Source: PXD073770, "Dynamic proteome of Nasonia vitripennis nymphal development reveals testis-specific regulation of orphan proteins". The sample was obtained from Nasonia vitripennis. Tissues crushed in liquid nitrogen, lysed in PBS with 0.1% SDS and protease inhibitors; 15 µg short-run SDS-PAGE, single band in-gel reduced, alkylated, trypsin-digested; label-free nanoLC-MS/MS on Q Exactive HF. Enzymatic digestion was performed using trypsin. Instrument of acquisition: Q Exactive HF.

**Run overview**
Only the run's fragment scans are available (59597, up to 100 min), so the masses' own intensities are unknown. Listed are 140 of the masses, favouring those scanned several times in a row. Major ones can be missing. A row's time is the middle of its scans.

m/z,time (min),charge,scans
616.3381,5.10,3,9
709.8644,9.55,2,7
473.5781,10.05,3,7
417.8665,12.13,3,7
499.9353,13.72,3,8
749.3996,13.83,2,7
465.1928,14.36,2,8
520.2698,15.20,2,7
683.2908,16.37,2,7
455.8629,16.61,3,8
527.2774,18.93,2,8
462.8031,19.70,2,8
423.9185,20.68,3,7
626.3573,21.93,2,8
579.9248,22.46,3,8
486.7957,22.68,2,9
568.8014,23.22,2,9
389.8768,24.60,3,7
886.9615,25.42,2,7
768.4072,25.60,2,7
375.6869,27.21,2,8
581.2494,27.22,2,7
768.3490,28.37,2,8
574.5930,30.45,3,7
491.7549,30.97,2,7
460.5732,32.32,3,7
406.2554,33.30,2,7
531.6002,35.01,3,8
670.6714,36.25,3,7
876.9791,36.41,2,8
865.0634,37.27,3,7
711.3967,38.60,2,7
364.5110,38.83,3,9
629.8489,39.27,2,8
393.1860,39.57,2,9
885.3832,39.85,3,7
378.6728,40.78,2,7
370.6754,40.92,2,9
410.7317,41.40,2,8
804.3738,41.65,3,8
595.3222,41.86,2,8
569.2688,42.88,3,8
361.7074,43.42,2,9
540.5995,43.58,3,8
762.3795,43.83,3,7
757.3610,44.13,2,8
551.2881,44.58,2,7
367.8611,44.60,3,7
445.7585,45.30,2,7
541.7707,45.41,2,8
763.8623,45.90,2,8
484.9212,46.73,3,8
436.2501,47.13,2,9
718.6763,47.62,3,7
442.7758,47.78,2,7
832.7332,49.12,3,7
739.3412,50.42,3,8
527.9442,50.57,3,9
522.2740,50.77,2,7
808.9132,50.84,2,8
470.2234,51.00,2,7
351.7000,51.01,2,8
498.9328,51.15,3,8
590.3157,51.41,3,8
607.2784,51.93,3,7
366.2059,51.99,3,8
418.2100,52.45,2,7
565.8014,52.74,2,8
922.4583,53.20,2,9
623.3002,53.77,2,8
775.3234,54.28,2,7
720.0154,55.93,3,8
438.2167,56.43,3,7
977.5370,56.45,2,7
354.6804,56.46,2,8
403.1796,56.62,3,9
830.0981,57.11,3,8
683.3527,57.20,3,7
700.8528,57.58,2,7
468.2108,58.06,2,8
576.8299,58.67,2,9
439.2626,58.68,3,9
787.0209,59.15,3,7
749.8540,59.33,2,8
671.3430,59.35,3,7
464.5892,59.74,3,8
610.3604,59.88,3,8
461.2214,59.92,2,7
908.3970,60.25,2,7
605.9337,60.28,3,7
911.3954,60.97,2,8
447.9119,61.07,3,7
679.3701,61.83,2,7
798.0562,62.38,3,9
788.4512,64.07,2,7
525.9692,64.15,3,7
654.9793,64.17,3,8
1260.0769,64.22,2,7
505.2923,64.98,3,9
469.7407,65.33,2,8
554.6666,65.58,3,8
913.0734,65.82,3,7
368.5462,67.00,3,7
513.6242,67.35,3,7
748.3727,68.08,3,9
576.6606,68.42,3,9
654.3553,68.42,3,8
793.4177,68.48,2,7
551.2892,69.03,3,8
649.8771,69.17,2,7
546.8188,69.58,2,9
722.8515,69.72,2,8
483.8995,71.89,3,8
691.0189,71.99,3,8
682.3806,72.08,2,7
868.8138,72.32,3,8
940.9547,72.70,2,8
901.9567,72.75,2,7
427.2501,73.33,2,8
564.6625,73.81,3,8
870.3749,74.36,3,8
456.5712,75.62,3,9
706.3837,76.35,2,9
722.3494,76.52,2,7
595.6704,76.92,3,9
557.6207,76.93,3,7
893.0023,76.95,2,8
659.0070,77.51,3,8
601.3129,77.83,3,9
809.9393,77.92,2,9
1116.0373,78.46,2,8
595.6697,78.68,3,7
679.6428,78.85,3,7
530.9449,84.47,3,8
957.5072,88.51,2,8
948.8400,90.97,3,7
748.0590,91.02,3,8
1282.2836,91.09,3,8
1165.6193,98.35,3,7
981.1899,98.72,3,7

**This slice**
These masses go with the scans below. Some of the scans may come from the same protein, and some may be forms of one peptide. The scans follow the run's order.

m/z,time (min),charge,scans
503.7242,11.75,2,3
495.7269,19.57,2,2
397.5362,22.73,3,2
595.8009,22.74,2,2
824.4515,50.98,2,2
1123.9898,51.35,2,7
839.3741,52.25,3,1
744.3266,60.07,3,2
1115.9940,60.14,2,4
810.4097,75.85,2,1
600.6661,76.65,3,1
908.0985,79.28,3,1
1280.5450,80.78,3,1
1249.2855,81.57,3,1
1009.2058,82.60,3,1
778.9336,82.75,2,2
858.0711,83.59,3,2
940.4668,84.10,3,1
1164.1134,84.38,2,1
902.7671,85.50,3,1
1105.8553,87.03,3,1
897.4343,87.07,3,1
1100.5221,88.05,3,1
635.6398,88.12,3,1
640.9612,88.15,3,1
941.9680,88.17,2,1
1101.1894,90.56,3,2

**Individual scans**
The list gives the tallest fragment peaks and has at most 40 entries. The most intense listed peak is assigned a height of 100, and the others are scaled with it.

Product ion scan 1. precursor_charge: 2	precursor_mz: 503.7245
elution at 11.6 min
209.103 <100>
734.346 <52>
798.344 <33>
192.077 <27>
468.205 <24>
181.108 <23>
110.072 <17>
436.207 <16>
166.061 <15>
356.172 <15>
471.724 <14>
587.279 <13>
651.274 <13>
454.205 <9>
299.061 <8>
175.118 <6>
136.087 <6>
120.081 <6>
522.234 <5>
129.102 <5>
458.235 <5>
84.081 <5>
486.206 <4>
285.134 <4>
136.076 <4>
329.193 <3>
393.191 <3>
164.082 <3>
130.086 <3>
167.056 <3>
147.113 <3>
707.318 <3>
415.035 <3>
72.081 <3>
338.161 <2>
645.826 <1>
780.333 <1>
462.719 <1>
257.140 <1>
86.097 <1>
Sequence: AHFEEAM[Oxidation]R 0.99
Source protein: vesicle-fusing ATPase (A0A7M7G6V3)
Peaks accounted for: [(175.118, "y1+ +R"), (393.191, "y3+ +AM[Oxidation]"), (522.234, "y4+ +E"), (651.274, "y5+ +E"), (798.344, "y6+ +F"), (468.205, "y7++ +H"), (209.103, "b2+ +AH"), (356.172, "b3+ +F"), (329.193, "y3-CH4SO+"), (458.235, "y4-CH4SO+"), (587.279, "y5-CH4SO+"), (734.346, "y6-CH4SO+"), (780.333, "y6-H2O+"), (436.207, "y7-CH4SO++"), (338.161, "b3-H2O+"), (181.108, "a2+"), (471.724, "precursor-CH4SO++"), (257.140, "internal-HF-CO"), (285.134, "internal-HF"), (110.072, "H immonium"), (120.081, "F immonium")]

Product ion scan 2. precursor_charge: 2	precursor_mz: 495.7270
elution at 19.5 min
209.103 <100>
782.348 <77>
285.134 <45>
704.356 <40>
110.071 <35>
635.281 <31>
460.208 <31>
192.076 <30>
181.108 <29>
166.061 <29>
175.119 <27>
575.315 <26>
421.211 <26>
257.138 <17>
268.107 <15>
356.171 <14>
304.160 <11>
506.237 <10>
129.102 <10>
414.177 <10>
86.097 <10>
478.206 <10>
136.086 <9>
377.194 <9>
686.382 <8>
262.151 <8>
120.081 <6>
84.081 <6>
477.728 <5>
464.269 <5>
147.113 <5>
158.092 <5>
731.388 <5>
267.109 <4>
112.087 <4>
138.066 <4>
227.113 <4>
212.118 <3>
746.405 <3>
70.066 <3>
Against scan 1, this peptide measures about 16.00 Da lighter. Recurring here: that scan's b2+, b3+ and y1+. Shifted by that mass, divided by the ion's charge: that scan's y3+ to 377.194, y4+ to 506.237, y5+ to 635.281, y6+ to 782.348, y7++ to 460.208.
Sequence: AHFEEAMR 0.99
Source protein: vesicle-fusing ATPase (A0A7M7G6V3)
Peaks accounted for: [(175.119, "y1+ +R"), (377.194, "y3+ +AM"), (506.237, "y4+ +E"), (635.281, "y5+ +E"), (782.348, "y6+ +F"), (460.208, "y7++ +H"), (209.103, "b2+ +AH"), (356.171, "b3+ +F"), (158.092, "y1-NH3+"), (181.108, "a2+"), (257.138, "internal-HF-CO"), (285.134, "internal-HF"), (414.177, "internal-HFE"), (110.071, "H immonium"), (112.087, "R-NH3 immonium"), (120.081, "F immonium")]

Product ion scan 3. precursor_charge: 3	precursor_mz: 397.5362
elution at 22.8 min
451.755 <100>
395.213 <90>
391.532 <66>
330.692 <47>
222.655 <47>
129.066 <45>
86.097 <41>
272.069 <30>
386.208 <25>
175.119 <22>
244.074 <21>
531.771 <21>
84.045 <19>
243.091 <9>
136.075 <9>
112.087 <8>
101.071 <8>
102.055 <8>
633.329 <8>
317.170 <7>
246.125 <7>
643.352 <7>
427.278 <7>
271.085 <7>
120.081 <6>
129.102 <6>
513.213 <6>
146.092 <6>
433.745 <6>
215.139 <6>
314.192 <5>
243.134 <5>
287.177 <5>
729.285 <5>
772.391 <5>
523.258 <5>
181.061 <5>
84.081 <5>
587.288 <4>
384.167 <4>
Sequence: QC[Carbamidomethyl]IESEIRR 0.99
Source protein: vesicle-fusing ATPase (A0A7M7G6V3)
Peaks accounted for: [(175.119, "y1+ +R"), (222.655, "y3++ +IR"), (287.177, "y4++ +E"), (330.692, "y5++ +S"), (395.213, "y6++ +E"), (451.755, "y7++ +I"), (531.771, "y8++ +C[Carbamidomethyl]"), (314.192, "y2-NH3+"), (427.278, "y3-NH3+"), (643.352, "y5-NH3+"), (772.391, "y6-NH3+"), (386.208, "y6-H2O++"), (523.258, "y8-NH3++"), (271.085, "b2-H2O+"), (272.069, "b2-NH3+"), (384.167, "b3-H2O+"), (513.213, "b4-H2O+"), (729.285, "b6-H2O+"), (101.071, "a1+"), (391.532, "precursor-H2O+++"), (215.139, "internal-IE-CO"), (243.134, "internal-IE"), (84.045, "E-H2O immonium"), (86.097, "L/I immonium"), (102.055, "E immonium"), (112.087, "R-NH3 immonium")]

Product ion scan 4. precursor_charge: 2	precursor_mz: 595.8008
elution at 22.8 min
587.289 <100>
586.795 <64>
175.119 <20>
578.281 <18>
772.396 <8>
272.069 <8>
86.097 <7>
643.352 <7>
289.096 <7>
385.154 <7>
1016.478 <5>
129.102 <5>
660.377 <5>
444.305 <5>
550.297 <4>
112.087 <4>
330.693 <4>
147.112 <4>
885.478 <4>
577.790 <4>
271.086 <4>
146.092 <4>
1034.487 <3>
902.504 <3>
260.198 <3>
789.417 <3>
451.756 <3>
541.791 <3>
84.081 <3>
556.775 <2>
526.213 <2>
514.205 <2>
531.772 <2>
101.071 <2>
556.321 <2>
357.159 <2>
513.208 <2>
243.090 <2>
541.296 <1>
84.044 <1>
The same neutral mass as scan 3, in a different charge state and at about the same time. The peaks in common include that scan's y1+, y5++, y7++ and y8++.
Sequence: QC[Carbamidomethyl]IESEIRR 0.99
Source protein: vesicle-fusing ATPase (A0A7M7G6V3)
Peaks accounted for: [(175.119, "y1+ +R"), (444.305, "y3+ +IR"), (660.377, "y5+ +SE"), (330.693, "y5++"), (789.417, "y6+ +E"), (902.504, "y7+ +I"), (451.756, "y7++"), (531.772, "y8++ +C[Carbamidomethyl]"), (289.096, "b2+ +QC[Carbamidomethyl]"), (1016.478, "b8+"), (556.321, "y4-NH3+"), (643.352, "y5-NH3+"), (772.396, "y6-NH3+"), (885.478, "y7-NH3+"), (271.086, "b2-H2O+"), (272.069, "b2-NH3+"), (385.154, "b3-NH3+"), (513.208, "b4-H2O+"), (101.071, "a1+"), (586.795, "precursor-H2O++"), (587.289, "precursor-NH3++"), (84.044, "E-H2O immonium"), (86.097, "L/I immonium"), (112.087, "R-NH3 immonium")]

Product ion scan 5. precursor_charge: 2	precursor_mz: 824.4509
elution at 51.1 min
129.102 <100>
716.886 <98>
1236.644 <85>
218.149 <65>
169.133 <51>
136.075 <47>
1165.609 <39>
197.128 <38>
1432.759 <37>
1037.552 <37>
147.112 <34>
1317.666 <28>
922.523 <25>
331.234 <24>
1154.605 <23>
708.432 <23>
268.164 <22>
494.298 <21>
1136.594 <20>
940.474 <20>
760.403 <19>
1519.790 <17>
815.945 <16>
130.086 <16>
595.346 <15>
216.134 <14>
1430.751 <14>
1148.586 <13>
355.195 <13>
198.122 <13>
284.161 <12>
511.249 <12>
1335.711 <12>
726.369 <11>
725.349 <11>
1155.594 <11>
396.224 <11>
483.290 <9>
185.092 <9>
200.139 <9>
Sequence: KSPVAQDVDLTYIAK 0.99
Source protein: vesicle-fusing ATPase (A0A7M7G6V3)
Peaks accounted for: [(147.112, "y1+ +K"), (218.149, "y2+ +A"), (331.234, "y3+ +I"), (494.298, "y4+ +Y"), (595.346, "y5+ +T"), (708.432, "y6+ +L"), (922.523, "y8+ +VD"), (1037.552, "y9+ +D"), (1165.609, "y10+ +Q"), (1236.644, "y11+ +A"), (1335.711, "y12+ +V"), (1432.759, "y13+ +P"), (716.886, "y13++"), (1519.790, "y14+ +S"), (760.403, "y14++"), (216.134, "b2+ +KS"), (483.290, "b5+ +PVA"), (726.369, "b7+ +QD"), (940.474, "b9+ +VD"), (1154.605, "b11+ +LT"), (1317.666, "b12+ +Y"), (1430.751, "b13+ +I"), (129.102, "y1-H2O+"), (130.086, "y1-NH3+"), (200.139, "y2-H2O+"), (1148.586, "y10-NH3+"), (198.122, "b2-H2O+"), (1136.594, "b11-H2O+"), (815.945, "precursor-NH3++"), (169.133, "internal-PV-CO"), (185.092, "internal-SP"), (197.128, "internal-PV"), (268.164, "internal-PVA"), (284.161, "internal-SPV"), (355.195, "internal-SPVA"), (396.224, "internal-PVAQ"), (511.249, "internal-PVAQD"), (136.075, "Y immonium")]

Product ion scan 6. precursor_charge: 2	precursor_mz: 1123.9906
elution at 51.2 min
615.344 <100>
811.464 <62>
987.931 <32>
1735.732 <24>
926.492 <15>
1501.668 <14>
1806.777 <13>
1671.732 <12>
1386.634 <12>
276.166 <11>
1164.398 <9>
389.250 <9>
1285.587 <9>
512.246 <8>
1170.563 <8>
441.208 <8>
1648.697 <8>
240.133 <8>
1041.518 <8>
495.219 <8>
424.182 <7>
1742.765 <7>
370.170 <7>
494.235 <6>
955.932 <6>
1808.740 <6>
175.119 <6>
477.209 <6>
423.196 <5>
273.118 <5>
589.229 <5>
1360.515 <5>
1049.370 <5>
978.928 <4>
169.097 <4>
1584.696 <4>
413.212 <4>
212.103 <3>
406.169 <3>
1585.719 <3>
Sequence: ASNPAASM[Oxidation]DTDEDDPVPEITR 0.99
Source protein: vesicle-fusing ATPase (A0A7M7G6V3)
Peaks accounted for: [(175.119, "y1+ +R"), (276.166, "y2+ +T"), (389.250, "y3+ +I"), (615.344, "y5+ +PE"), (811.464, "y7+ +PV"), (926.492, "y8+ +D"), (1041.518, "y9+ +D"), (1170.563, "y10+ +E"), (1285.587, "y11+ +D"), (1386.634, "y12+ +T"), (1501.668, "y13+ +D"), (1648.697, "y14+ +M[Oxidation]"), (1735.732, "y15+ +S"), (1806.777, "y16+ +A"), (987.931, "y18++ +PA"), (273.118, "b3+ +ASN"), (370.170, "b4+ +P"), (441.208, "b5+ +A"), (512.246, "b6+ +A"), (1584.696, "y14-CH4SO+"), (1671.732, "y15-CH4SO+"), (1742.765, "y16-CH4SO+"), (955.932, "y18-CH4SO++"), (978.928, "y18-H2O++"), (423.196, "b5-H2O+"), (424.182, "b5-NH3+"), (494.235, "b6-H2O+"), (495.219, "b6-NH3+"), (413.212, "a5+"), (169.097, "internal-PA"), (212.103, "internal-NP"), (240.133, "internal-PAA"), (589.229, "internal-PAASM[Oxidation]D")]

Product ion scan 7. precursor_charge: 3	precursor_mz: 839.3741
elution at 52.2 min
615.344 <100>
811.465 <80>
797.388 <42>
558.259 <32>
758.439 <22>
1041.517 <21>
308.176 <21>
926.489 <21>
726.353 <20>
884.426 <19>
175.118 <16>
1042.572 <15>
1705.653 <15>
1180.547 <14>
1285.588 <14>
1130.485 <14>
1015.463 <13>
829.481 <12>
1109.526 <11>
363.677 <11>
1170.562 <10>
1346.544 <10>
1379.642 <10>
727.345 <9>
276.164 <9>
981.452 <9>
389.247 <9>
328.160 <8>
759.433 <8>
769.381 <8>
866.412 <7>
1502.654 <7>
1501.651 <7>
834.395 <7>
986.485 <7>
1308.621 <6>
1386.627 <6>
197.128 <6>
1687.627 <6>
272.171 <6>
Against scan 6, this peptide measures about 269.13 Da heavier. Shared peaks include that scan's y5+, y7+, y8+, y9+, y10+, y11+, y12+ and y13+.
Sequence: ERASNPAASMDTDEDDPVPEITR 0.90
Source protein: vesicle-fusing ATPase (A0A7M7G6V3)
Peaks accounted for: [(175.118, "y1+ +R"), (276.164, "y2+ +T"), (389.247, "y3+ +I"), (615.344, "y5+ +PE"), (308.176, "y5++"), (811.465, "y7+ +PV"), (926.489, "y8+ +D"), (1041.517, "y9+ +D"), (1170.562, "y10+ +E"), (1285.588, "y11+ +D"), (1386.627, "y12+ +T"), (1501.651, "y13+ +D"), (558.259, "b5+"), (328.160, "b6++ +P"), (726.353, "b7+ +A"), (363.677, "b7++"), (797.388, "b8+ +A"), (884.426, "b9+ +S"), (1015.463, "b10+ +M"), (1130.485, "b11+ +D"), (1346.544, "b13+ +TD"), (1705.653, "b16+ +EDD"), (866.412, "b9-H2O+"), (1687.627, "b16-H2O+"), (197.128, "internal-PV"), (1502.654, "y13+ iso1")]

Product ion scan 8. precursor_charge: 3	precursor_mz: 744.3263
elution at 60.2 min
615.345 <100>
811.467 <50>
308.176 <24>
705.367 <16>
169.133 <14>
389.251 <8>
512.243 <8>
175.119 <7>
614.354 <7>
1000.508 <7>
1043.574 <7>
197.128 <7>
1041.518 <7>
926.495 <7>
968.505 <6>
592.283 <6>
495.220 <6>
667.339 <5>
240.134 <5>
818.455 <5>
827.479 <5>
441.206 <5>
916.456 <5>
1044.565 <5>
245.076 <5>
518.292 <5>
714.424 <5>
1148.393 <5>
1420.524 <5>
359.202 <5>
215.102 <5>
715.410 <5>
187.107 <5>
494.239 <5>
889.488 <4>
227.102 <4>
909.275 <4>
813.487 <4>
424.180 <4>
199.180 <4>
Against scan 6, this peptide measures about 16.01 Da lighter. Shared peaks include that scan's b5+, b6+, y1+, y3+, y5+, y7+, y8+ and y9+.
Sequence: ASNPAASMDTDEDDPVPEITR 0.90
Source protein: vesicle-fusing ATPase (A0A7M7G6V3)
Peaks accounted for: [(175.119, "y1+ +R"), (389.251, "y3+ +IT"), (518.292, "y4+ +E"), (615.345, "y5+ +P"), (308.176, "y5++"), (811.467, "y7+ +PV"), (926.495, "y8+ +D"), (1041.518, "y9+ +D"), (441.206, "b5+"), (512.243, "b6+ +A"), (1420.524, "b14+"), (424.180, "b5-NH3+"), (494.239, "b6-H2O+"), (495.220, "b6-NH3+"), (169.133, "internal-PV-CO"), (197.128, "internal-PV"), (227.102, "internal-PE"), (240.134, "internal-PAA"), (245.076, "internal-DE")]

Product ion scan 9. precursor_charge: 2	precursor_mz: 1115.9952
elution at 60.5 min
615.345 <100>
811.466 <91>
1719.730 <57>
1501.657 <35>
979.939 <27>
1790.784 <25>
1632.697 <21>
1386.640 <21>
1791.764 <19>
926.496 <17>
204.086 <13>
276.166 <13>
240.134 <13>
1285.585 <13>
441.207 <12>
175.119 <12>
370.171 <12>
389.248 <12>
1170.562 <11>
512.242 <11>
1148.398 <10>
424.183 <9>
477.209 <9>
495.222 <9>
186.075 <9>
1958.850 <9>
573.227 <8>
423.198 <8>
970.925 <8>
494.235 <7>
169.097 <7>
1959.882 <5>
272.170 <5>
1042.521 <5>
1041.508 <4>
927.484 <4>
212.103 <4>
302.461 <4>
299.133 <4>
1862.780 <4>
The same neutral mass as scan 8, at another charge and at about the same time. The peaks in common include scan 8's b5+, b6+, y1+, y3+, y5+, y7+, y8+ and y9+.
Sequence: ASNPAASMDTDEDDPVPEITR 0.99
Source protein: vesicle-fusing ATPase (A0A7M7G6V3)
Peaks accounted for: [(175.119, "y1+ +R"), (276.166, "y2+ +T"), (389.248, "y3+ +I"), (615.345, "y5+ +PE"), (811.466, "y7+ +PV"), (926.496, "y8+ +D"), (1041.508, "y9+ +D"), (1170.562, "y10+ +E"), (1285.585, "y11+ +D"), (1386.640, "y12+ +T"), (1501.657, "y13+ +D"), (1632.697, "y14+ +M"), (1719.730, "y15+ +S"), (1790.784, "y16+ +A"), (1958.850, "y18+ +PA"), (979.939, "y18++"), (370.171, "b4+"), (441.207, "b5+ +A"), (512.242, "b6+ +A"), (970.925, "y18-H2O++"), (423.198, "b5-H2O+"), (424.183, "b5-NH3+"), (494.235, "b6-H2O+"), (495.222, "b6-NH3+"), (169.097, "internal-PA"), (212.103, "internal-NP"), (240.134, "internal-PAA"), (299.133, "internal-SNP"), (573.227, "internal-PAASMD")]

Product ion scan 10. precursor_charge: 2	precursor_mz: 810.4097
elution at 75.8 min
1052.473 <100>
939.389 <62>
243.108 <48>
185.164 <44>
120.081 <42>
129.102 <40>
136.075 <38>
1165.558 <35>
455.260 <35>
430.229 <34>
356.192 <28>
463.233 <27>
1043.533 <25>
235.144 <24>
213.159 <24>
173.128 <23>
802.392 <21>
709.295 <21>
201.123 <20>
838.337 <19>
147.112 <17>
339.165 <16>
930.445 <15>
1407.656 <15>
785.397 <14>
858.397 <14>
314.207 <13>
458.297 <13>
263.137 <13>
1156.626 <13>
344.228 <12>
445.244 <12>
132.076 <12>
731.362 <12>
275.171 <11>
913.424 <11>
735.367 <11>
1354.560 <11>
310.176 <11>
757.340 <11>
Sequence: VINQILTEMDGMGAK 0.99
Source protein: vesicle-fusing ATPase (A0A7M7G6V3)
Peaks accounted for: [(147.112, "y1+ +K"), (275.171, "y3+ +GA"), (463.233, "y5+ +GM"), (709.295, "y7+ +MD"), (838.337, "y8+ +E"), (939.389, "y9+ +T"), (1052.473, "y10+ +L"), (1165.558, "y11+ +I"), (1407.656, "y13+ +NQ"), (213.159, "b2+ +VI"), (455.260, "b4+ +NQ"), (129.102, "y1-H2O+"), (201.123, "y2-NH3+"), (310.176, "b3-NH3+"), (185.164, "a2+"), (243.108, "internal-NQ"), (356.192, "internal-INQ")]

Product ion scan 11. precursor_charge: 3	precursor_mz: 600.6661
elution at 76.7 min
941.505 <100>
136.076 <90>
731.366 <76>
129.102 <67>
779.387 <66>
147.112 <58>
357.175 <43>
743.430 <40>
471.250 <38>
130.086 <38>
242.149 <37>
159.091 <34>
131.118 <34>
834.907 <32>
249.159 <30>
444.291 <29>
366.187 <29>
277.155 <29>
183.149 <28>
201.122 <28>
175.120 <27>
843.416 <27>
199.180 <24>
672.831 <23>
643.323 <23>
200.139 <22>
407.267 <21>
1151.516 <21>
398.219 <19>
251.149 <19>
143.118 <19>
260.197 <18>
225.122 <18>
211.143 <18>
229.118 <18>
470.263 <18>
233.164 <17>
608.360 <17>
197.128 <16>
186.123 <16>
Sequence: LDQLIYIPLPDEKSR 0.90
Source protein: vesicle-fusing ATPase (A0A7M7G6V3)
Peaks accounted for: [(175.120, "y1+ +R"), (731.366, "y6+"), (366.187, "y6++"), (941.505, "y8+ +PL"), (471.250, "y8++"), (229.118, "b2+ +LD"), (357.175, "b3+ +Q"), (470.263, "b4+ +L"), (201.122, "a2+"), (136.076, "Y immonium")]

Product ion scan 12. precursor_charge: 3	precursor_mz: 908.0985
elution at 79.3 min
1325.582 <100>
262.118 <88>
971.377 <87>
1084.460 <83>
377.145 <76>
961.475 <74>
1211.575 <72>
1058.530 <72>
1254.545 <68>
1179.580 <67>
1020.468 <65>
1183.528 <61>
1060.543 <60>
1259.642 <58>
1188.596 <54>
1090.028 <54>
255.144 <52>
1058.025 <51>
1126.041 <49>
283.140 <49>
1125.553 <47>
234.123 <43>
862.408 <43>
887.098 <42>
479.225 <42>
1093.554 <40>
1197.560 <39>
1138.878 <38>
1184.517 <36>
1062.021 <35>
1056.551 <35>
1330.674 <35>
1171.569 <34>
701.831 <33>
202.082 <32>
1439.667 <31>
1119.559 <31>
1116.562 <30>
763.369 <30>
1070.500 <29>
Sequence: GGSVGDAGGAADRVINQILTEM[Oxidation]DGM[Oxidation]GAK 0.90
Source protein: vesicle-fusing ATPase (A0A7M7G6V3)
Peaks accounted for: [(479.225, "y5+"), (971.377, "y9+"), (1084.460, "y10+ +L"), (1197.560, "y11+ +I"), (1325.582, "y12+ +Q"), (1439.667, "y13+ +N"), (1090.028, "y21++"), (1125.553, "y22++ +A"), (1211.575, "y24++ +GD"), (202.082, "b3+ +GGS"), (763.369, "b17++"), (1020.468, "y10-CH4SO+"), (1058.025, "y21-CH4SO++"), (1116.562, "y22-H2O++"), (283.140, "b4-H2O+"), (1058.530, "y21-CH4SO++ iso1")]
Probably co-isolated: LDVGTAAQVVNGVVEGC[Carbamidomethyl]K [z=2] - y8+ 862.408, y9+ 961.475, y10+ 1060.543, y11+ 1188.596, y12+ 1259.642, y13+ 1330.674

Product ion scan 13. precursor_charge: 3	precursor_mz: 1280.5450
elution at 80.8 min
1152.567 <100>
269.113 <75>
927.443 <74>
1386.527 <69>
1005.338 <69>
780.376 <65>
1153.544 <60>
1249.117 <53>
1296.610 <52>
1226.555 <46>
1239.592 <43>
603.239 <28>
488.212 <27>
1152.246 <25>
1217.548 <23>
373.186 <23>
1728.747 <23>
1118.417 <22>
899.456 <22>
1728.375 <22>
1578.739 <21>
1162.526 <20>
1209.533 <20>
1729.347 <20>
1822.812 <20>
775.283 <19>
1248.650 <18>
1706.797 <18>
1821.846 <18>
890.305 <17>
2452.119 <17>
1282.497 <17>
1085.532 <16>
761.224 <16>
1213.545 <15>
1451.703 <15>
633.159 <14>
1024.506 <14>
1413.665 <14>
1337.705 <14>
Sequence: GFGTNFRFPQSGPGGAQDTTQGDQPFQDDGDDDLYS via the M+2 peak 0.90
Source protein: vesicle-fusing ATPase (A0A7M7G6V3)
Peaks accounted for: [(269.113, "y2+ +YS"), (1386.527, "y12+"), (780.376, "b7+"), (927.443, "b8+ +F"), (1024.506, "b9+ +P"), (1152.567, "b10+ +Q"), (1239.592, "b11+ +S"), (1296.610, "b12+ +G"), (1578.739, "b16+"), (1706.797, "b17+ +Q"), (1821.846, "b18+ +D"), (1162.526, "b23++"), (2452.119, "b24+ +Q"), (1226.555, "b24++"), (1728.747, "b33++"), (1217.548, "b24-H2O++"), (899.456, "a8+"), (373.186, "internal-FPQ"), (488.212, "internal-DQPF"), (603.239, "internal-PFQDD")]

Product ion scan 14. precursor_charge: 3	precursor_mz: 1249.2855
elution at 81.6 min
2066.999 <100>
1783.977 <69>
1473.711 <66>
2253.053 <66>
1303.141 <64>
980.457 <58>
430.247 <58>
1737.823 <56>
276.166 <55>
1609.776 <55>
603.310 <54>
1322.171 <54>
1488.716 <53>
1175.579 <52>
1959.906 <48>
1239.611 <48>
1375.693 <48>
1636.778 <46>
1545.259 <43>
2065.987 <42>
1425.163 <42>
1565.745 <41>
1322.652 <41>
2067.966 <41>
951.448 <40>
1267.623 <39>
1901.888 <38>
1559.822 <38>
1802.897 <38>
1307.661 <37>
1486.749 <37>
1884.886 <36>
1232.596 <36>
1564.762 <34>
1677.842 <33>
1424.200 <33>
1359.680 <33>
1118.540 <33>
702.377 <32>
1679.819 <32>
Sequence: LAEDVELEEIAAETHGHVGADLASLC[Carbamidomethyl]SEAALQQIR 0.90
Source protein: vesicle-fusing ATPase (A0A7M7G6V3)
Peaks accounted for: [(1175.579, "y10+"), (1375.693, "y12+ +SL"), (1559.822, "y14+ +LA"), (1802.897, "y17+ +GAD"), (1267.623, "y24++"), (1303.141, "y25++ +A"), (1359.680, "y26++ +I"), (1424.200, "y27++ +E"), (1488.716, "y28++ +E"), (1545.259, "y29++ +L"), (1609.776, "y30++ +E")]

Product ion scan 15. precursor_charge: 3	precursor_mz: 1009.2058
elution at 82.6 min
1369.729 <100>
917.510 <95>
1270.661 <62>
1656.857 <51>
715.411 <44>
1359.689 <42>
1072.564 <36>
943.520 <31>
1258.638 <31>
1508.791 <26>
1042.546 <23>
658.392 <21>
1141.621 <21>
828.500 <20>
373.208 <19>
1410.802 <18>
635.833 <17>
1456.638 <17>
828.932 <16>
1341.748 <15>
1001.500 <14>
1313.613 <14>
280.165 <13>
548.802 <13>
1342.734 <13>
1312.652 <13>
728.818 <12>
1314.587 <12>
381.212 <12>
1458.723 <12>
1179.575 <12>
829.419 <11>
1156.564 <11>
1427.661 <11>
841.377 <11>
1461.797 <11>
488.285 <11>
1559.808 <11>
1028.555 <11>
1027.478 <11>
Sequence: SSPSALRETIVEVPTVTWEDIGGLQNVK 0.90
Source protein: vesicle-fusing ATPase (A0A7M7G6V3)
Peaks accounted for: [(488.285, "y4+"), (658.392, "y6+ +GL"), (715.411, "y7+ +G"), (828.500, "y8+ +I"), (943.520, "y9+ +D"), (1072.564, "y10+ +E"), (1258.638, "y11+ +W"), (1359.689, "y12+ +T"), (1559.808, "y14+ +TV"), (1656.857, "y15+ +P"), (828.932, "y15++"), (1042.546, "b10+"), (1141.621, "b11+ +V"), (1270.661, "b12+ +E"), (635.833, "b12++"), (1369.729, "b13+ +V")]

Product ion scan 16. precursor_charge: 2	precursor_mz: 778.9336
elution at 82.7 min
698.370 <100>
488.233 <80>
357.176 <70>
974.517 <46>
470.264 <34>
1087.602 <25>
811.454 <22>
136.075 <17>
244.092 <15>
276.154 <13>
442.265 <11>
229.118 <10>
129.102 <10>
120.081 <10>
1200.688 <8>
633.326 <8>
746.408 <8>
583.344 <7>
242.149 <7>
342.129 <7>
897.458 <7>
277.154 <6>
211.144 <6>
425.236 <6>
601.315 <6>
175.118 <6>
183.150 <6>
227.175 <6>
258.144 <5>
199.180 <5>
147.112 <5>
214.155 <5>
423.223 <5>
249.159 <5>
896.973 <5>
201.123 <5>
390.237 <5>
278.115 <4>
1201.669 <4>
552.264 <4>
Relative to scan 11, the neutral mass is about 243.12 Da lighter. The peaks in common include that scan's b2+, b3+ and b4+. Shifted by that mass: scan 11's y6+ to 488.233 (y4+ here), y8+ to 698.370 (y6+ here).
Sequence: LDQLIYIPLPDEK 0.99
Source protein: vesicle-fusing ATPase (A0A7M7G6V3)
Peaks accounted for: [(147.112, "y1+ +K"), (276.154, "y2+ +E"), (488.233, "y4+ +PD"), (601.315, "y5+ +L"), (698.370, "y6+ +P"), (811.454, "y7+ +I"), (974.517, "y8+ +Y"), (1087.602, "y9+ +I"), (1200.688, "y10+ +L"), (229.118, "b2+ +LD"), (357.176, "b3+ +Q"), (470.264, "b4+ +L"), (583.344, "b5+ +I"), (746.408, "b6+ +Y"), (129.102, "y1-H2O+"), (258.144, "y2-H2O+"), (201.123, "a2+"), (442.265, "a4+"), (183.150, "internal-IP-CO"), (199.180, "internal-LI-CO"), (211.144, "internal-IP"), (214.155, "internal-QL-CO"), (227.175, "internal-LI"), (242.149, "internal-QL"), (244.092, "internal-DQ"), (249.159, "internal-IY-CO"), (277.154, "internal-IY"), (342.129, "internal-PDE"), (390.237, "internal-LIY"), (423.223, "internal-PLPD"), (552.264, "internal-PLPDE"), (136.075, "Y immonium")]

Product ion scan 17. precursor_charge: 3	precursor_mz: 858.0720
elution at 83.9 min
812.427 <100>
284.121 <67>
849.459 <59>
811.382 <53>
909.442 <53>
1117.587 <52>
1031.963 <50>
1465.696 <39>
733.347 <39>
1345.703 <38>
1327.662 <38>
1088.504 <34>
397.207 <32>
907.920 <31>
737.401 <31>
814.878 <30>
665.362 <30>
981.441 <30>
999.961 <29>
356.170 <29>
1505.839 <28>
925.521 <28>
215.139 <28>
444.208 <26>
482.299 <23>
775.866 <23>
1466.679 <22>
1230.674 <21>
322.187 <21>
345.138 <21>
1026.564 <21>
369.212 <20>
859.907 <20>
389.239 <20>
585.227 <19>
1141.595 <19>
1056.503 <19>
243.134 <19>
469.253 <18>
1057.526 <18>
Sequence: GPELLTM[Oxidation]W[Oxidation]FGESEANVRDVFDK 0.30
Source protein: vesicle-fusing ATPase (A0A7M7G6V3), if the peptide is right
Peaks accounted for: [(1465.696, "y13+"), (733.347, "y13++"), (907.920, "y15++ +W[Oxidation]F"), (981.441, "y16++ +M[Oxidation]"), (1031.963, "y17++ +T"), (1088.504, "y18++ +L"), (284.121, "b3+ +GPE"), (397.207, "b4+ +L"), (999.961, "y17-CH4SO++"), (1056.503, "y18-CH4SO++"), (369.212, "a4+")]

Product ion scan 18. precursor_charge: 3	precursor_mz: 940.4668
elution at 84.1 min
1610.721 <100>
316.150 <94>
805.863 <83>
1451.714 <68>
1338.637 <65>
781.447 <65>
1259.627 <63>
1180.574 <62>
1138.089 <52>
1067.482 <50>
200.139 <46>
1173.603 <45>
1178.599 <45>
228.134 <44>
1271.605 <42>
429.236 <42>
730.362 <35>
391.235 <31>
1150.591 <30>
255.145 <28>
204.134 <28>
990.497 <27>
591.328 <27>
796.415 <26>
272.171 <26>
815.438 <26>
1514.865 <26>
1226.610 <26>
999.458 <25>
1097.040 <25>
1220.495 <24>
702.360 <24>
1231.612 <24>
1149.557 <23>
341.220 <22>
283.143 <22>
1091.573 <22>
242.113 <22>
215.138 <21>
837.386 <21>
Sequence: GGSVGDAGGAADRVINQILTEMDGMGAKK via the M+1 peak 0.90
Source protein: vesicle-fusing ATPase (A0A7M7G6V3)
Peaks accounted for: [(591.328, "y6+"), (837.386, "y8+ +MD"), (1067.482, "y10+ +TE"), (1180.574, "y11+ +L"), (1138.089, "y22++"), (1173.603, "y23++ +A"), (1259.627, "y25++ +GD"), (702.360, "y13-H2O++"), (283.143, "b4-H2O+")]

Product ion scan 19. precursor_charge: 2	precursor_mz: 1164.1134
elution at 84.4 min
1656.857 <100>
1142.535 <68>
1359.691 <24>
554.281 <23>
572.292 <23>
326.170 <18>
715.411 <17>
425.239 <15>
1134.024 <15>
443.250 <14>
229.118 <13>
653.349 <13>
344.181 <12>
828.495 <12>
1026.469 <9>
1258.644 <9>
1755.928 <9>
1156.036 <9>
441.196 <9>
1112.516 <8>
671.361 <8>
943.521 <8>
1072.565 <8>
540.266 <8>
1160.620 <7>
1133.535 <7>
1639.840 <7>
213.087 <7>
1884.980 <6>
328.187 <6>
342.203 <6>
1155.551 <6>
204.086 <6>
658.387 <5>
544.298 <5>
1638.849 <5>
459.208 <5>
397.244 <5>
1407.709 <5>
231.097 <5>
Relative to scan 15, this peptide measures about 698.38 Da lighter. The peaks in common include that scan's y6+, y7+, y8+, y9+, y10+, y11+, y12+ and y15+. Shifted by that mass: scan 15's b12+ to 572.292 (b5+ here), b13+ to 671.361 (b6+ here).
Sequence: ETIVEVPTVTWEDIGGLQNVK 0.99
Source protein: vesicle-fusing ATPase (A0A7M7G6V3)
Peaks accounted for: [(658.387, "y6+"), (715.411, "y7+ +G"), (828.495, "y8+ +I"), (943.521, "y9+ +D"), (1072.565, "y10+ +E"), (1258.644, "y11+ +W"), (1359.691, "y12+ +T"), (1656.857, "y15+ +PTV"), (1755.928, "y16+ +V"), (1884.980, "y17+ +E"), (231.097, "b2+ +ET"), (344.181, "b3+ +I"), (443.250, "b4+ +V"), (572.292, "b5+ +E"), (671.361, "b6+ +V"), (1638.849, "y15-H2O+"), (1639.840, "y15-NH3+"), (213.087, "b2-H2O+"), (326.170, "b3-H2O+"), (425.239, "b4-H2O+"), (554.281, "b5-H2O+"), (653.349, "b6-H2O+"), (544.298, "a5+"), (229.118, "internal-VE"), (328.187, "internal-VEV"), (342.203, "internal-IVE"), (397.244, "internal-VPTV")]

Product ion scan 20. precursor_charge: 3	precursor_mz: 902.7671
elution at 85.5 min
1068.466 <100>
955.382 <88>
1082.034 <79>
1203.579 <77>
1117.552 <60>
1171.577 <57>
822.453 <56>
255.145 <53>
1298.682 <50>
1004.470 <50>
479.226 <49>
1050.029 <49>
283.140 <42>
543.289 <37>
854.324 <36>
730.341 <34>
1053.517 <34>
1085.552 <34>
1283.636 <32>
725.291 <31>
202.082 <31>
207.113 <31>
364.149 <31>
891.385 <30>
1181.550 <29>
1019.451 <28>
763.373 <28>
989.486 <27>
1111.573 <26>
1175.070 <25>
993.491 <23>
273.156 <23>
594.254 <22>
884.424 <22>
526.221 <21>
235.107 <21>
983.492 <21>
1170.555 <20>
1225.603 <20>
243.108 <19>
Compared with scan 12, the neutral mass is about 15.99 Da lighter. Shared peaks include scan 12's b3+, b17++ and y5+. Moved by the same mass, divided by the ion's charge: scan 12's y9+ to 955.382, y10+ to 1068.466, y11+ to 1181.550, y21++ to 1082.034, y22++ to 1117.552.
Sequence: GGSVGDAGGAADRVINQILTEMDGM[Oxidation]GAK 0.99
Source protein: vesicle-fusing ATPase (A0A7M7G6V3)
Peaks accounted for: [(479.226, "y5+"), (594.254, "y6+ +D"), (725.291, "y7+ +M"), (854.324, "y8+ +E"), (955.382, "y9+ +T"), (1068.466, "y10+ +L"), (1181.550, "y11+ +I"), (989.486, "y18++"), (1053.517, "y20++ +GA"), (1082.034, "y21++ +G"), (1117.552, "y22++ +A"), (1175.070, "y23++ +D"), (1203.579, "y24++ +G"), (202.082, "b3+ +GGS"), (1170.555, "b14+"), (1283.636, "b15+ +I"), (763.373, "b17++ +NQ"), (891.385, "y9-CH4SO+"), (1004.470, "y10-CH4SO+"), (1050.029, "y21-CH4SO++"), (1085.552, "y22-CH4SO++"), (1171.577, "y24-CH4SO++"), (283.140, "b4-H2O+"), (526.221, "b7-H2O+"), (243.108, "internal-NQ")]

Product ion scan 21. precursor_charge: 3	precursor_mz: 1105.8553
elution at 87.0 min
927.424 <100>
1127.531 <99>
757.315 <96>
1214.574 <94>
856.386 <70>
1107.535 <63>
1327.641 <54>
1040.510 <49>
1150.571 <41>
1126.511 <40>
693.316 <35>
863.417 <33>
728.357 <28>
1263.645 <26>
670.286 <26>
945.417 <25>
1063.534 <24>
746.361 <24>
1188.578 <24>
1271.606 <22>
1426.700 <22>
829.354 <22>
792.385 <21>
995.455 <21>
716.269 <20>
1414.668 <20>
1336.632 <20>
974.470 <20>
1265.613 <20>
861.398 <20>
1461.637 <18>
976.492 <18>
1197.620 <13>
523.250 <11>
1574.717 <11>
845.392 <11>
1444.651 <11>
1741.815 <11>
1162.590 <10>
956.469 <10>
Sequence: EKM[Oxidation]DLIDLEDDQIDAEVLSSLAVSM[Oxidation]DNFK 0.99
Source protein: vesicle-fusing ATPase (A0A7M7G6V3)
Peaks accounted for: [(523.250, "y4+"), (670.286, "y5+ +M[Oxidation]"), (757.315, "y6+ +S"), (856.386, "y7+ +V"), (927.424, "y8+ +A"), (1040.510, "y9+ +L"), (1127.531, "y10+ +S"), (1214.574, "y11+ +S"), (1327.641, "y12+ +L"), (1426.700, "y13+ +V"), (1741.815, "y16+ +DAE"), (746.361, "b6+"), (861.398, "b7+ +D"), (974.470, "b8+ +L"), (1461.637, "b12+"), (1574.717, "b13+ +I"), (845.392, "b14++ +D"), (945.417, "b16++ +AE"), (693.316, "y6-CH4SO+"), (792.385, "y7-CH4SO+"), (863.417, "y8-CH4SO+"), (1063.534, "y10-CH4SO+"), (1150.571, "y11-CH4SO+"), (1263.645, "y12-CH4SO+"), (728.357, "b6-H2O+"), (956.469, "b8-H2O+"), (1271.606, "b23-NH3++")]

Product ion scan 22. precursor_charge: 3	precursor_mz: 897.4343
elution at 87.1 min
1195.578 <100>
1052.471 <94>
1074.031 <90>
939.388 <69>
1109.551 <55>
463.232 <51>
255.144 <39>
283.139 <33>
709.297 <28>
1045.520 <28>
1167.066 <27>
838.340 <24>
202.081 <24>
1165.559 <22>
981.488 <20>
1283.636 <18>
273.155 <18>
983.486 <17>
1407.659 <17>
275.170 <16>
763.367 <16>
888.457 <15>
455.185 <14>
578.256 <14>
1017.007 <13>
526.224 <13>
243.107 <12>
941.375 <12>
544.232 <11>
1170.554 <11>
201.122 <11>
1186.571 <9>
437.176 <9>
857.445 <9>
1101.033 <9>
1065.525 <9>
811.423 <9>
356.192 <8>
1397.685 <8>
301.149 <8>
Against scan 20, this peptide measures about 16.00 Da lighter. Recurring here: that scan's b3+, b14+, b15+ and b17++. Shifted by that mass: scan 20's y5+ to 463.232, y6+ to 578.256, y7+ to 709.297, y8+ to 838.340, y9+ to 939.388.
Sequence: GGSVGDAGGAADRVINQILTEMDGMGAK 0.99
Source protein: vesicle-fusing ATPase (A0A7M7G6V3)
Peaks accounted for: [(275.170, "y3+ +GAK"), (463.232, "y5+ +GM"), (578.256, "y6+ +D"), (709.297, "y7+ +M"), (838.340, "y8+ +E"), (939.388, "y9+ +T"), (1052.471, "y10+ +L"), (1165.559, "y11+ +I"), (1407.659, "y13+ +NQ"), (888.457, "y16++ +RVI"), (981.488, "y18++ +AD"), (1017.007, "y19++ +A"), (1045.520, "y20++ +G"), (1074.031, "y21++ +G"), (1109.551, "y22++ +A"), (1167.066, "y23++ +D"), (1195.578, "y24++ +G"), (202.081, "b3+ +GGS"), (301.149, "b4+ +V"), (544.232, "b7+ +GDA"), (1170.554, "b14+"), (1283.636, "b15+ +I"), (1397.685, "b16+ +N"), (763.367, "b17++ +Q"), (201.122, "y2-NH3+"), (1065.525, "y21-NH3++"), (1101.033, "y22-NH3++"), (1186.571, "y24-H2O++"), (283.139, "b4-H2O+"), (455.185, "b6-H2O+"), (526.224, "b7-H2O+"), (273.155, "a4+"), (243.107, "internal-NQ"), (356.192, "internal-INQ")]

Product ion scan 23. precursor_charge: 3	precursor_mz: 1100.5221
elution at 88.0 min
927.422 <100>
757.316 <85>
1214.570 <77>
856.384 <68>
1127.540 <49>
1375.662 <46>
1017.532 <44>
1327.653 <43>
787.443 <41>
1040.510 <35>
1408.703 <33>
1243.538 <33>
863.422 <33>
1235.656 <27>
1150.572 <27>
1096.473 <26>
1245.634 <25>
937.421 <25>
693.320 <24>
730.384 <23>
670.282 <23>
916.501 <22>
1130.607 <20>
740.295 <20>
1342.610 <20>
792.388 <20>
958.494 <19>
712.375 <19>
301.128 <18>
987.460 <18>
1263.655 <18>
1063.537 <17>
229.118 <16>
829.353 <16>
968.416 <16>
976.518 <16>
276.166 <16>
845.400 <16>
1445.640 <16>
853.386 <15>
Compared with scan 21, the neutral mass is about 16.00 Da lighter. The peaks in common include that scan's y5+, y6+, y7+, y8+, y9+, y10+, y11+ and y12+. Moved by the same mass, divided by the ion's charge: that scan's b7+ to 845.400, b12+ to 1445.640, b16++ to 937.421.
Sequence: EKMDLIDLEDDQIDAEVLSSLAVSM[Oxidation]DNFK 0.90
Source protein: vesicle-fusing ATPase (A0A7M7G6V3)
Peaks accounted for: [(670.282, "y5+"), (757.316, "y6+ +S"), (856.384, "y7+ +V"), (927.422, "y8+ +A"), (1040.510, "y9+ +L"), (1127.540, "y10+ +S"), (1214.570, "y11+ +S"), (1327.653, "y12+ +L"), (730.384, "b6+"), (845.400, "b7+ +D"), (958.494, "b8+ +L"), (1445.640, "b12+"), (937.421, "b16++"), (693.320, "y6-CH4SO+"), (740.295, "y6-NH3+"), (792.388, "y7-CH4SO+"), (863.422, "y8-CH4SO+"), (1063.537, "y10-CH4SO+"), (1150.572, "y11-CH4SO+"), (1263.655, "y12-CH4SO+"), (1408.703, "y13-H2O+"), (712.375, "b6-H2O+"), (229.118, "internal-DL")]

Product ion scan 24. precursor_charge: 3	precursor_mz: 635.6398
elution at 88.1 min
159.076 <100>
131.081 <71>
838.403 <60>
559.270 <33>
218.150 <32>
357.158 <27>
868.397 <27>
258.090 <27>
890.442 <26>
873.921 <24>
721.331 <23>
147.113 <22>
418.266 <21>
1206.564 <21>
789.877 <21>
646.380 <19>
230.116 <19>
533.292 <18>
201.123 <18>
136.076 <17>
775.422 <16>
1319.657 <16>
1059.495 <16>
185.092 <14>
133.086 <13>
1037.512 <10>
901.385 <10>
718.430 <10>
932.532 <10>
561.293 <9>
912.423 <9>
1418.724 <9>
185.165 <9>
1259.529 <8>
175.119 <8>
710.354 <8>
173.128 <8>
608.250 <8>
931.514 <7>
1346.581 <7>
Sequence: SAAPC[Carbamidomethyl]VLFFDELDSIAK plus a sodium ion in place of a proton (+21.982 Da), site not determined 0.90
Source protein: vesicle-fusing ATPase (A0A7M7G6V3)
Peaks accounted for: [(147.113, "y1+ +K"), (218.150, "y2+ +A"), (418.266, "y4+ +SI"), (533.292, "y5+ +D"), (646.380, "y6+ +L"), (775.422, "y7+ +E"), (912.423, "y8+ +D[Cation:Na]"), (1059.495, "y9+ +F"), (1206.564, "y10+ +F"), (1319.657, "y11+ +L"), (1418.724, "y12+ +V"), (789.877, "y13++ +C[Carbamidomethyl]"), (838.403, "y14++ +P"), (559.270, "y14+++"), (873.921, "y15++ +A"), (159.076, "b2+ +SA"), (230.116, "b3+ +A"), (1259.529, "b11+"), (201.123, "y2-NH3+"), (131.081, "a2+"), (258.090, "internal-PC[Carbamidomethyl]"), (357.158, "internal-PC[Carbamidomethyl]V")]

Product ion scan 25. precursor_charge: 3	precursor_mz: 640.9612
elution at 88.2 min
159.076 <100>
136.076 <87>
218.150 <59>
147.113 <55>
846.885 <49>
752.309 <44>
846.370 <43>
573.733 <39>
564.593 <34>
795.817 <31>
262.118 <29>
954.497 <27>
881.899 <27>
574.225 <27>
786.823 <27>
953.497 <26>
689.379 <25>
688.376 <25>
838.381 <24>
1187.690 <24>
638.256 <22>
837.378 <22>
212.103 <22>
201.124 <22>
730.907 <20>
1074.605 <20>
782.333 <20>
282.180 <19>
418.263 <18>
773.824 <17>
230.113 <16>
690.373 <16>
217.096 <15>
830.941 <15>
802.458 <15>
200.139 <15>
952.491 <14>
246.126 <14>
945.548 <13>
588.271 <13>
Sequence: SAAPC[Carbamidomethyl]VLFFDELDSIAK with a calcium ion in place of two protons (+37.947 Da); the site is not settled 0.40
Source protein: vesicle-fusing ATPase (A0A7M7G6V3), if the peptide is right
Peaks accounted for: [(147.113, "y1+ +K"), (218.150, "y2+ +A"), (418.263, "y4+ +SI"), (564.593, "y14+++"), (881.899, "y15++ +A"), (588.271, "y15+++"), (159.076, "b2+ +SA"), (230.113, "b3+ +A"), (200.139, "y2-H2O+"), (201.124, "y2-NH3+"), (837.378, "y14-H2O++"), (212.103, "b3-H2O+")]

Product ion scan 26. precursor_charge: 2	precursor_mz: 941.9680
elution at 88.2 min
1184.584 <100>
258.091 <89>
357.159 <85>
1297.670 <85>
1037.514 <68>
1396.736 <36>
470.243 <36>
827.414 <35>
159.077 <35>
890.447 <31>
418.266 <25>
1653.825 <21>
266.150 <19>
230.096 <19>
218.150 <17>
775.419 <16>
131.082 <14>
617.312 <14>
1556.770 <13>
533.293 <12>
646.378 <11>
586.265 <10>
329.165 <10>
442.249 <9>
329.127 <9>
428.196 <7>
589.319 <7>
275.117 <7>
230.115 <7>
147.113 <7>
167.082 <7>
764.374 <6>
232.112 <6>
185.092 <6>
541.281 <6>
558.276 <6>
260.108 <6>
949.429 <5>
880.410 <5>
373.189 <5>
Compared with scan 24, the neutral mass is about 21.98 Da lighter. Shared peaks include that scan's b2+, b3+, y1+, y2+, y4+, y5+, y6+ and y7+. Shifted by that mass: that scan's y8+ to 890.447, y9+ to 1037.514, y10+ to 1184.584, y11+ to 1297.670, y12+ to 1396.736.
Sequence: SAAPC[Carbamidomethyl]VLFFDELDSIAK 0.99
Source protein: vesicle-fusing ATPase (A0A7M7G6V3)
Peaks accounted for: [(147.113, "y1+ +K"), (218.150, "y2+ +A"), (418.266, "y4+ +SI"), (533.293, "y5+ +D"), (646.378, "y6+ +L"), (775.419, "y7+ +E"), (890.447, "y8+ +D"), (1037.514, "y9+ +F"), (1184.584, "y10+ +F"), (1297.670, "y11+ +L"), (1396.736, "y12+ +V"), (1556.770, "y13+ +C[Carbamidomethyl]"), (1653.825, "y14+ +P"), (827.414, "y14++"), (159.077, "b2+ +SA"), (230.115, "b3+ +A"), (586.265, "b6+ +PC[Carbamidomethyl]V"), (131.082, "a2+"), (230.096, "internal-PC[Carbamidomethyl]-CO"), (232.112, "internal-C[Carbamidomethyl]V-CO"), (258.091, "internal-PC[Carbamidomethyl]"), (260.108, "internal-C[Carbamidomethyl]V"), (329.127, "internal-APC[Carbamidomethyl]"), (357.159, "internal-PC[Carbamidomethyl]V"), (373.189, "internal-C[Carbamidomethyl]VL"), (428.196, "internal-APC[Carbamidomethyl]V"), (470.243, "internal-PC[Carbamidomethyl]VL"), (617.312, "internal-PC[Carbamidomethyl]VLF")]

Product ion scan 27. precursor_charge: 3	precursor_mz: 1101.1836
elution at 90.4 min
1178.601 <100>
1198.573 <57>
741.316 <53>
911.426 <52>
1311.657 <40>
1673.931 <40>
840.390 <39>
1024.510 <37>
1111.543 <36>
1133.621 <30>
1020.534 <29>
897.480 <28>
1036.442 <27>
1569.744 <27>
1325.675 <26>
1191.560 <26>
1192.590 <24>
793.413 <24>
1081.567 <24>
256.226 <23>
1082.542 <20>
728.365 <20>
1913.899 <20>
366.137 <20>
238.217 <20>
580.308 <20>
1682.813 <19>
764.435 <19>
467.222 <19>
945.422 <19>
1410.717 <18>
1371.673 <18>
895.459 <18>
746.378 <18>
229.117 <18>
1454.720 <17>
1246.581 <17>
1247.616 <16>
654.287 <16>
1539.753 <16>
Sequence: EKM[Oxidation]DLIDLEDDQIDAEVLSSLAVSMDNFK via the M+2 peak 0.70 / EKM[Oxidation]DLIDLEDDQ[Deamidated]IDAEVLSSLAVSMDNFK via the M+1 peak 0.20
Deamidation and a 13C precursor both add about 1 Da.
Source protein: vesicle-fusing ATPase (A0A7M7G6V3)
Peaks accounted for under the best match: [(654.287, "y5+"), (741.316, "y6+ +S"), (840.390, "y7+ +V"), (911.426, "y8+ +A"), (1024.510, "y9+ +L"), (1111.543, "y10+ +S"), (1198.573, "y11+ +S"), (1311.657, "y12+ +L"), (1410.717, "y13+ +V"), (1539.753, "y14+ +E"), (746.378, "b6+"), (945.422, "b16++"), (728.365, "b6-H2O+")]

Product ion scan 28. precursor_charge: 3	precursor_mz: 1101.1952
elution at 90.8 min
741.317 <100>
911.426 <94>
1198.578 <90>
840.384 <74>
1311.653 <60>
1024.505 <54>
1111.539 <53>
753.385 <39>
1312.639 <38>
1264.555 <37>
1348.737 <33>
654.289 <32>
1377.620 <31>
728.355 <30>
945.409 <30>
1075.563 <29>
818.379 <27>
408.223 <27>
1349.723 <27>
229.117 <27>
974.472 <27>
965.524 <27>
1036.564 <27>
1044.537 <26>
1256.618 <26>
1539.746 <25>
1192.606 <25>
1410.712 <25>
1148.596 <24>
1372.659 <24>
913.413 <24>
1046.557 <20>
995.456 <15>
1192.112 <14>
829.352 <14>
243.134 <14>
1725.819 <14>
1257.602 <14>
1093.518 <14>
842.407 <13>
Sequence: EKM[Oxidation]DLIDLEDDQIDAEVLSSLAVSMDNFK via the M+2 peak 0.90
Source protein: vesicle-fusing ATPase (A0A7M7G6V3)
Peaks accounted for: [(408.223, "y3+ +NFK"), (654.289, "y5+ +MD"), (741.317, "y6+ +S"), (840.384, "y7+ +V"), (911.426, "y8+ +A"), (1024.505, "y9+ +L"), (1111.539, "y10+ +S"), (1198.578, "y11+ +S"), (1311.653, "y12+ +L"), (1410.712, "y13+ +V"), (1539.746, "y14+ +E"), (1725.819, "y16+ +DA"), (974.472, "b8+"), (945.409, "b16++"), (1093.518, "y10-H2O+"), (728.355, "b6-H2O+"), (229.117, "internal-DL"), (243.134, "internal-LE")]

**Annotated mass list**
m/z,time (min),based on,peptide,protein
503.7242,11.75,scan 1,AHFEEAM[Oxidation]R,vesicle-fusing ATPase (A0A7M7G6V3)
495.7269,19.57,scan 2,AHFEEAMR,vesicle-fusing ATPase (A0A7M7G6V3)
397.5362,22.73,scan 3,QC[Carbamidomethyl]IESEIRR,vesicle-fusing ATPase (A0A7M7G6V3)
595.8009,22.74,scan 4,QC[Carbamidomethyl]IESEIRR,vesicle-fusing ATPase (A0A7M7G6V3)
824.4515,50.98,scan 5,KSPVAQDVDLTYIAK,vesicle-fusing ATPase (A0A7M7G6V3)
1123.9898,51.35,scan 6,ASNPAASM[Oxidation]DTDEDDPVPEITR,vesicle-fusing ATPase (A0A7M7G6V3)
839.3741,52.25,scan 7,ERASNPAASMDTDEDDPVPEITR,vesicle-fusing ATPase (A0A7M7G6V3)
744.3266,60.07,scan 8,ASNPAASMDTDEDDPVPEITR,vesicle-fusing ATPase (A0A7M7G6V3)
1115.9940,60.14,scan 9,ASNPAASMDTDEDDPVPEITR,vesicle-fusing ATPase (A0A7M7G6V3)
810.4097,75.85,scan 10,VINQILTEMDGMGAK,vesicle-fusing ATPase (A0A7M7G6V3)
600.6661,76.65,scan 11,LDQLIYIPLPDEKSR,vesicle-fusing ATPase (A0A7M7G6V3)
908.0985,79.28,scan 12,GGSVGDAGGAADRVINQILTEM[Oxidation]DGM[Oxidation]GAK,vesicle-fusing ATPase (A0A7M7G6V3)
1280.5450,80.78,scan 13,GFGTNFRFPQSGPGGAQDTTQGDQPFQDDGDDDLYS via the M+2 peak,vesicle-fusing ATPase (A0A7M7G6V3)
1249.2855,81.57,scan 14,LAEDVELEEIAAETHGHVGADLASLC[Carbamidomethyl]SEAALQQIR,vesicle-fusing ATPase (A0A7M7G6V3)
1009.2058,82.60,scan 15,SSPSALRETIVEVPTVTWEDIGGLQNVK,vesicle-fusing ATPase (A0A7M7G6V3)
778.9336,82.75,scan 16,LDQLIYIPLPDEK,vesicle-fusing ATPase (A0A7M7G6V3)
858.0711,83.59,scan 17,GPELLTM[Oxidation]W[Oxidation]FGESEANVRDVFDK (only a guess),"vesicle-fusing ATPase (A0A7M7G6V3), if the peptide is right"
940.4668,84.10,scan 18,GGSVGDAGGAADRVINQILTEMDGMGAKK via the M+1 peak,vesicle-fusing ATPase (A0A7M7G6V3)
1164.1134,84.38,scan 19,ETIVEVPTVTWEDIGGLQNVK,vesicle-fusing ATPase (A0A7M7G6V3)
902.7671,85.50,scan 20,GGSVGDAGGAADRVINQILTEMDGM[Oxidation]GAK,vesicle-fusing ATPase (A0A7M7G6V3)
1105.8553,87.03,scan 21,EKM[Oxidation]DLIDLEDDQIDAEVLSSLAVSM[Oxidation]DNFK,vesicle-fusing ATPase (A0A7M7G6V3)
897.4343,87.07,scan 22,GGSVGDAGGAADRVINQILTEMDGMGAK,vesicle-fusing ATPase (A0A7M7G6V3)
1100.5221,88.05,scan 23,EKMDLIDLEDDQIDAEVLSSLAVSM[Oxidation]DNFK,vesicle-fusing ATPase (A0A7M7G6V3)
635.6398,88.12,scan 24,SAAPC[Carbamidomethyl]VLFFDELDSIAK with a sodium ion in place of a proton (+21.982 Da) (unlocalised),vesicle-fusing ATPase (A0A7M7G6V3)
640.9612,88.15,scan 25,SAAPC[Carbamidomethyl]VLFFDELDSIAK with a calcium ion in place of two protons (+37.947 Da); the site is not settled (only a guess),"vesicle-fusing ATPase (A0A7M7G6V3), if the peptide is right"
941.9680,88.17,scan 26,SAAPC[Carbamidomethyl]VLFFDELDSIAK,vesicle-fusing ATPase (A0A7M7G6V3)
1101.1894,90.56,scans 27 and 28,EKM[Oxidation]DLIDLEDDQIDAEVLSSLAVSMDNFK via the M+2 peak,vesicle-fusing ATPase (A0A7M7G6V3)

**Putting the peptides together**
- Scans 1, 2, 3, 4, 5, 6, 7, 8, 9, 10, 11, 12, 13, 14, 15, 16, 18, 19, 20, 21, 22, 23, 24, 26, 27 and 28: 16 peptides of vesicle-fusing ATPase (A0A7M7G6V3). These scans cover residues 388-451, 457-484, 566-582, 585-613, 637-651, 661-675, 699-707, 710-740 and 766-801 of its 801 residues. Scans 17 and 25 may belong here too.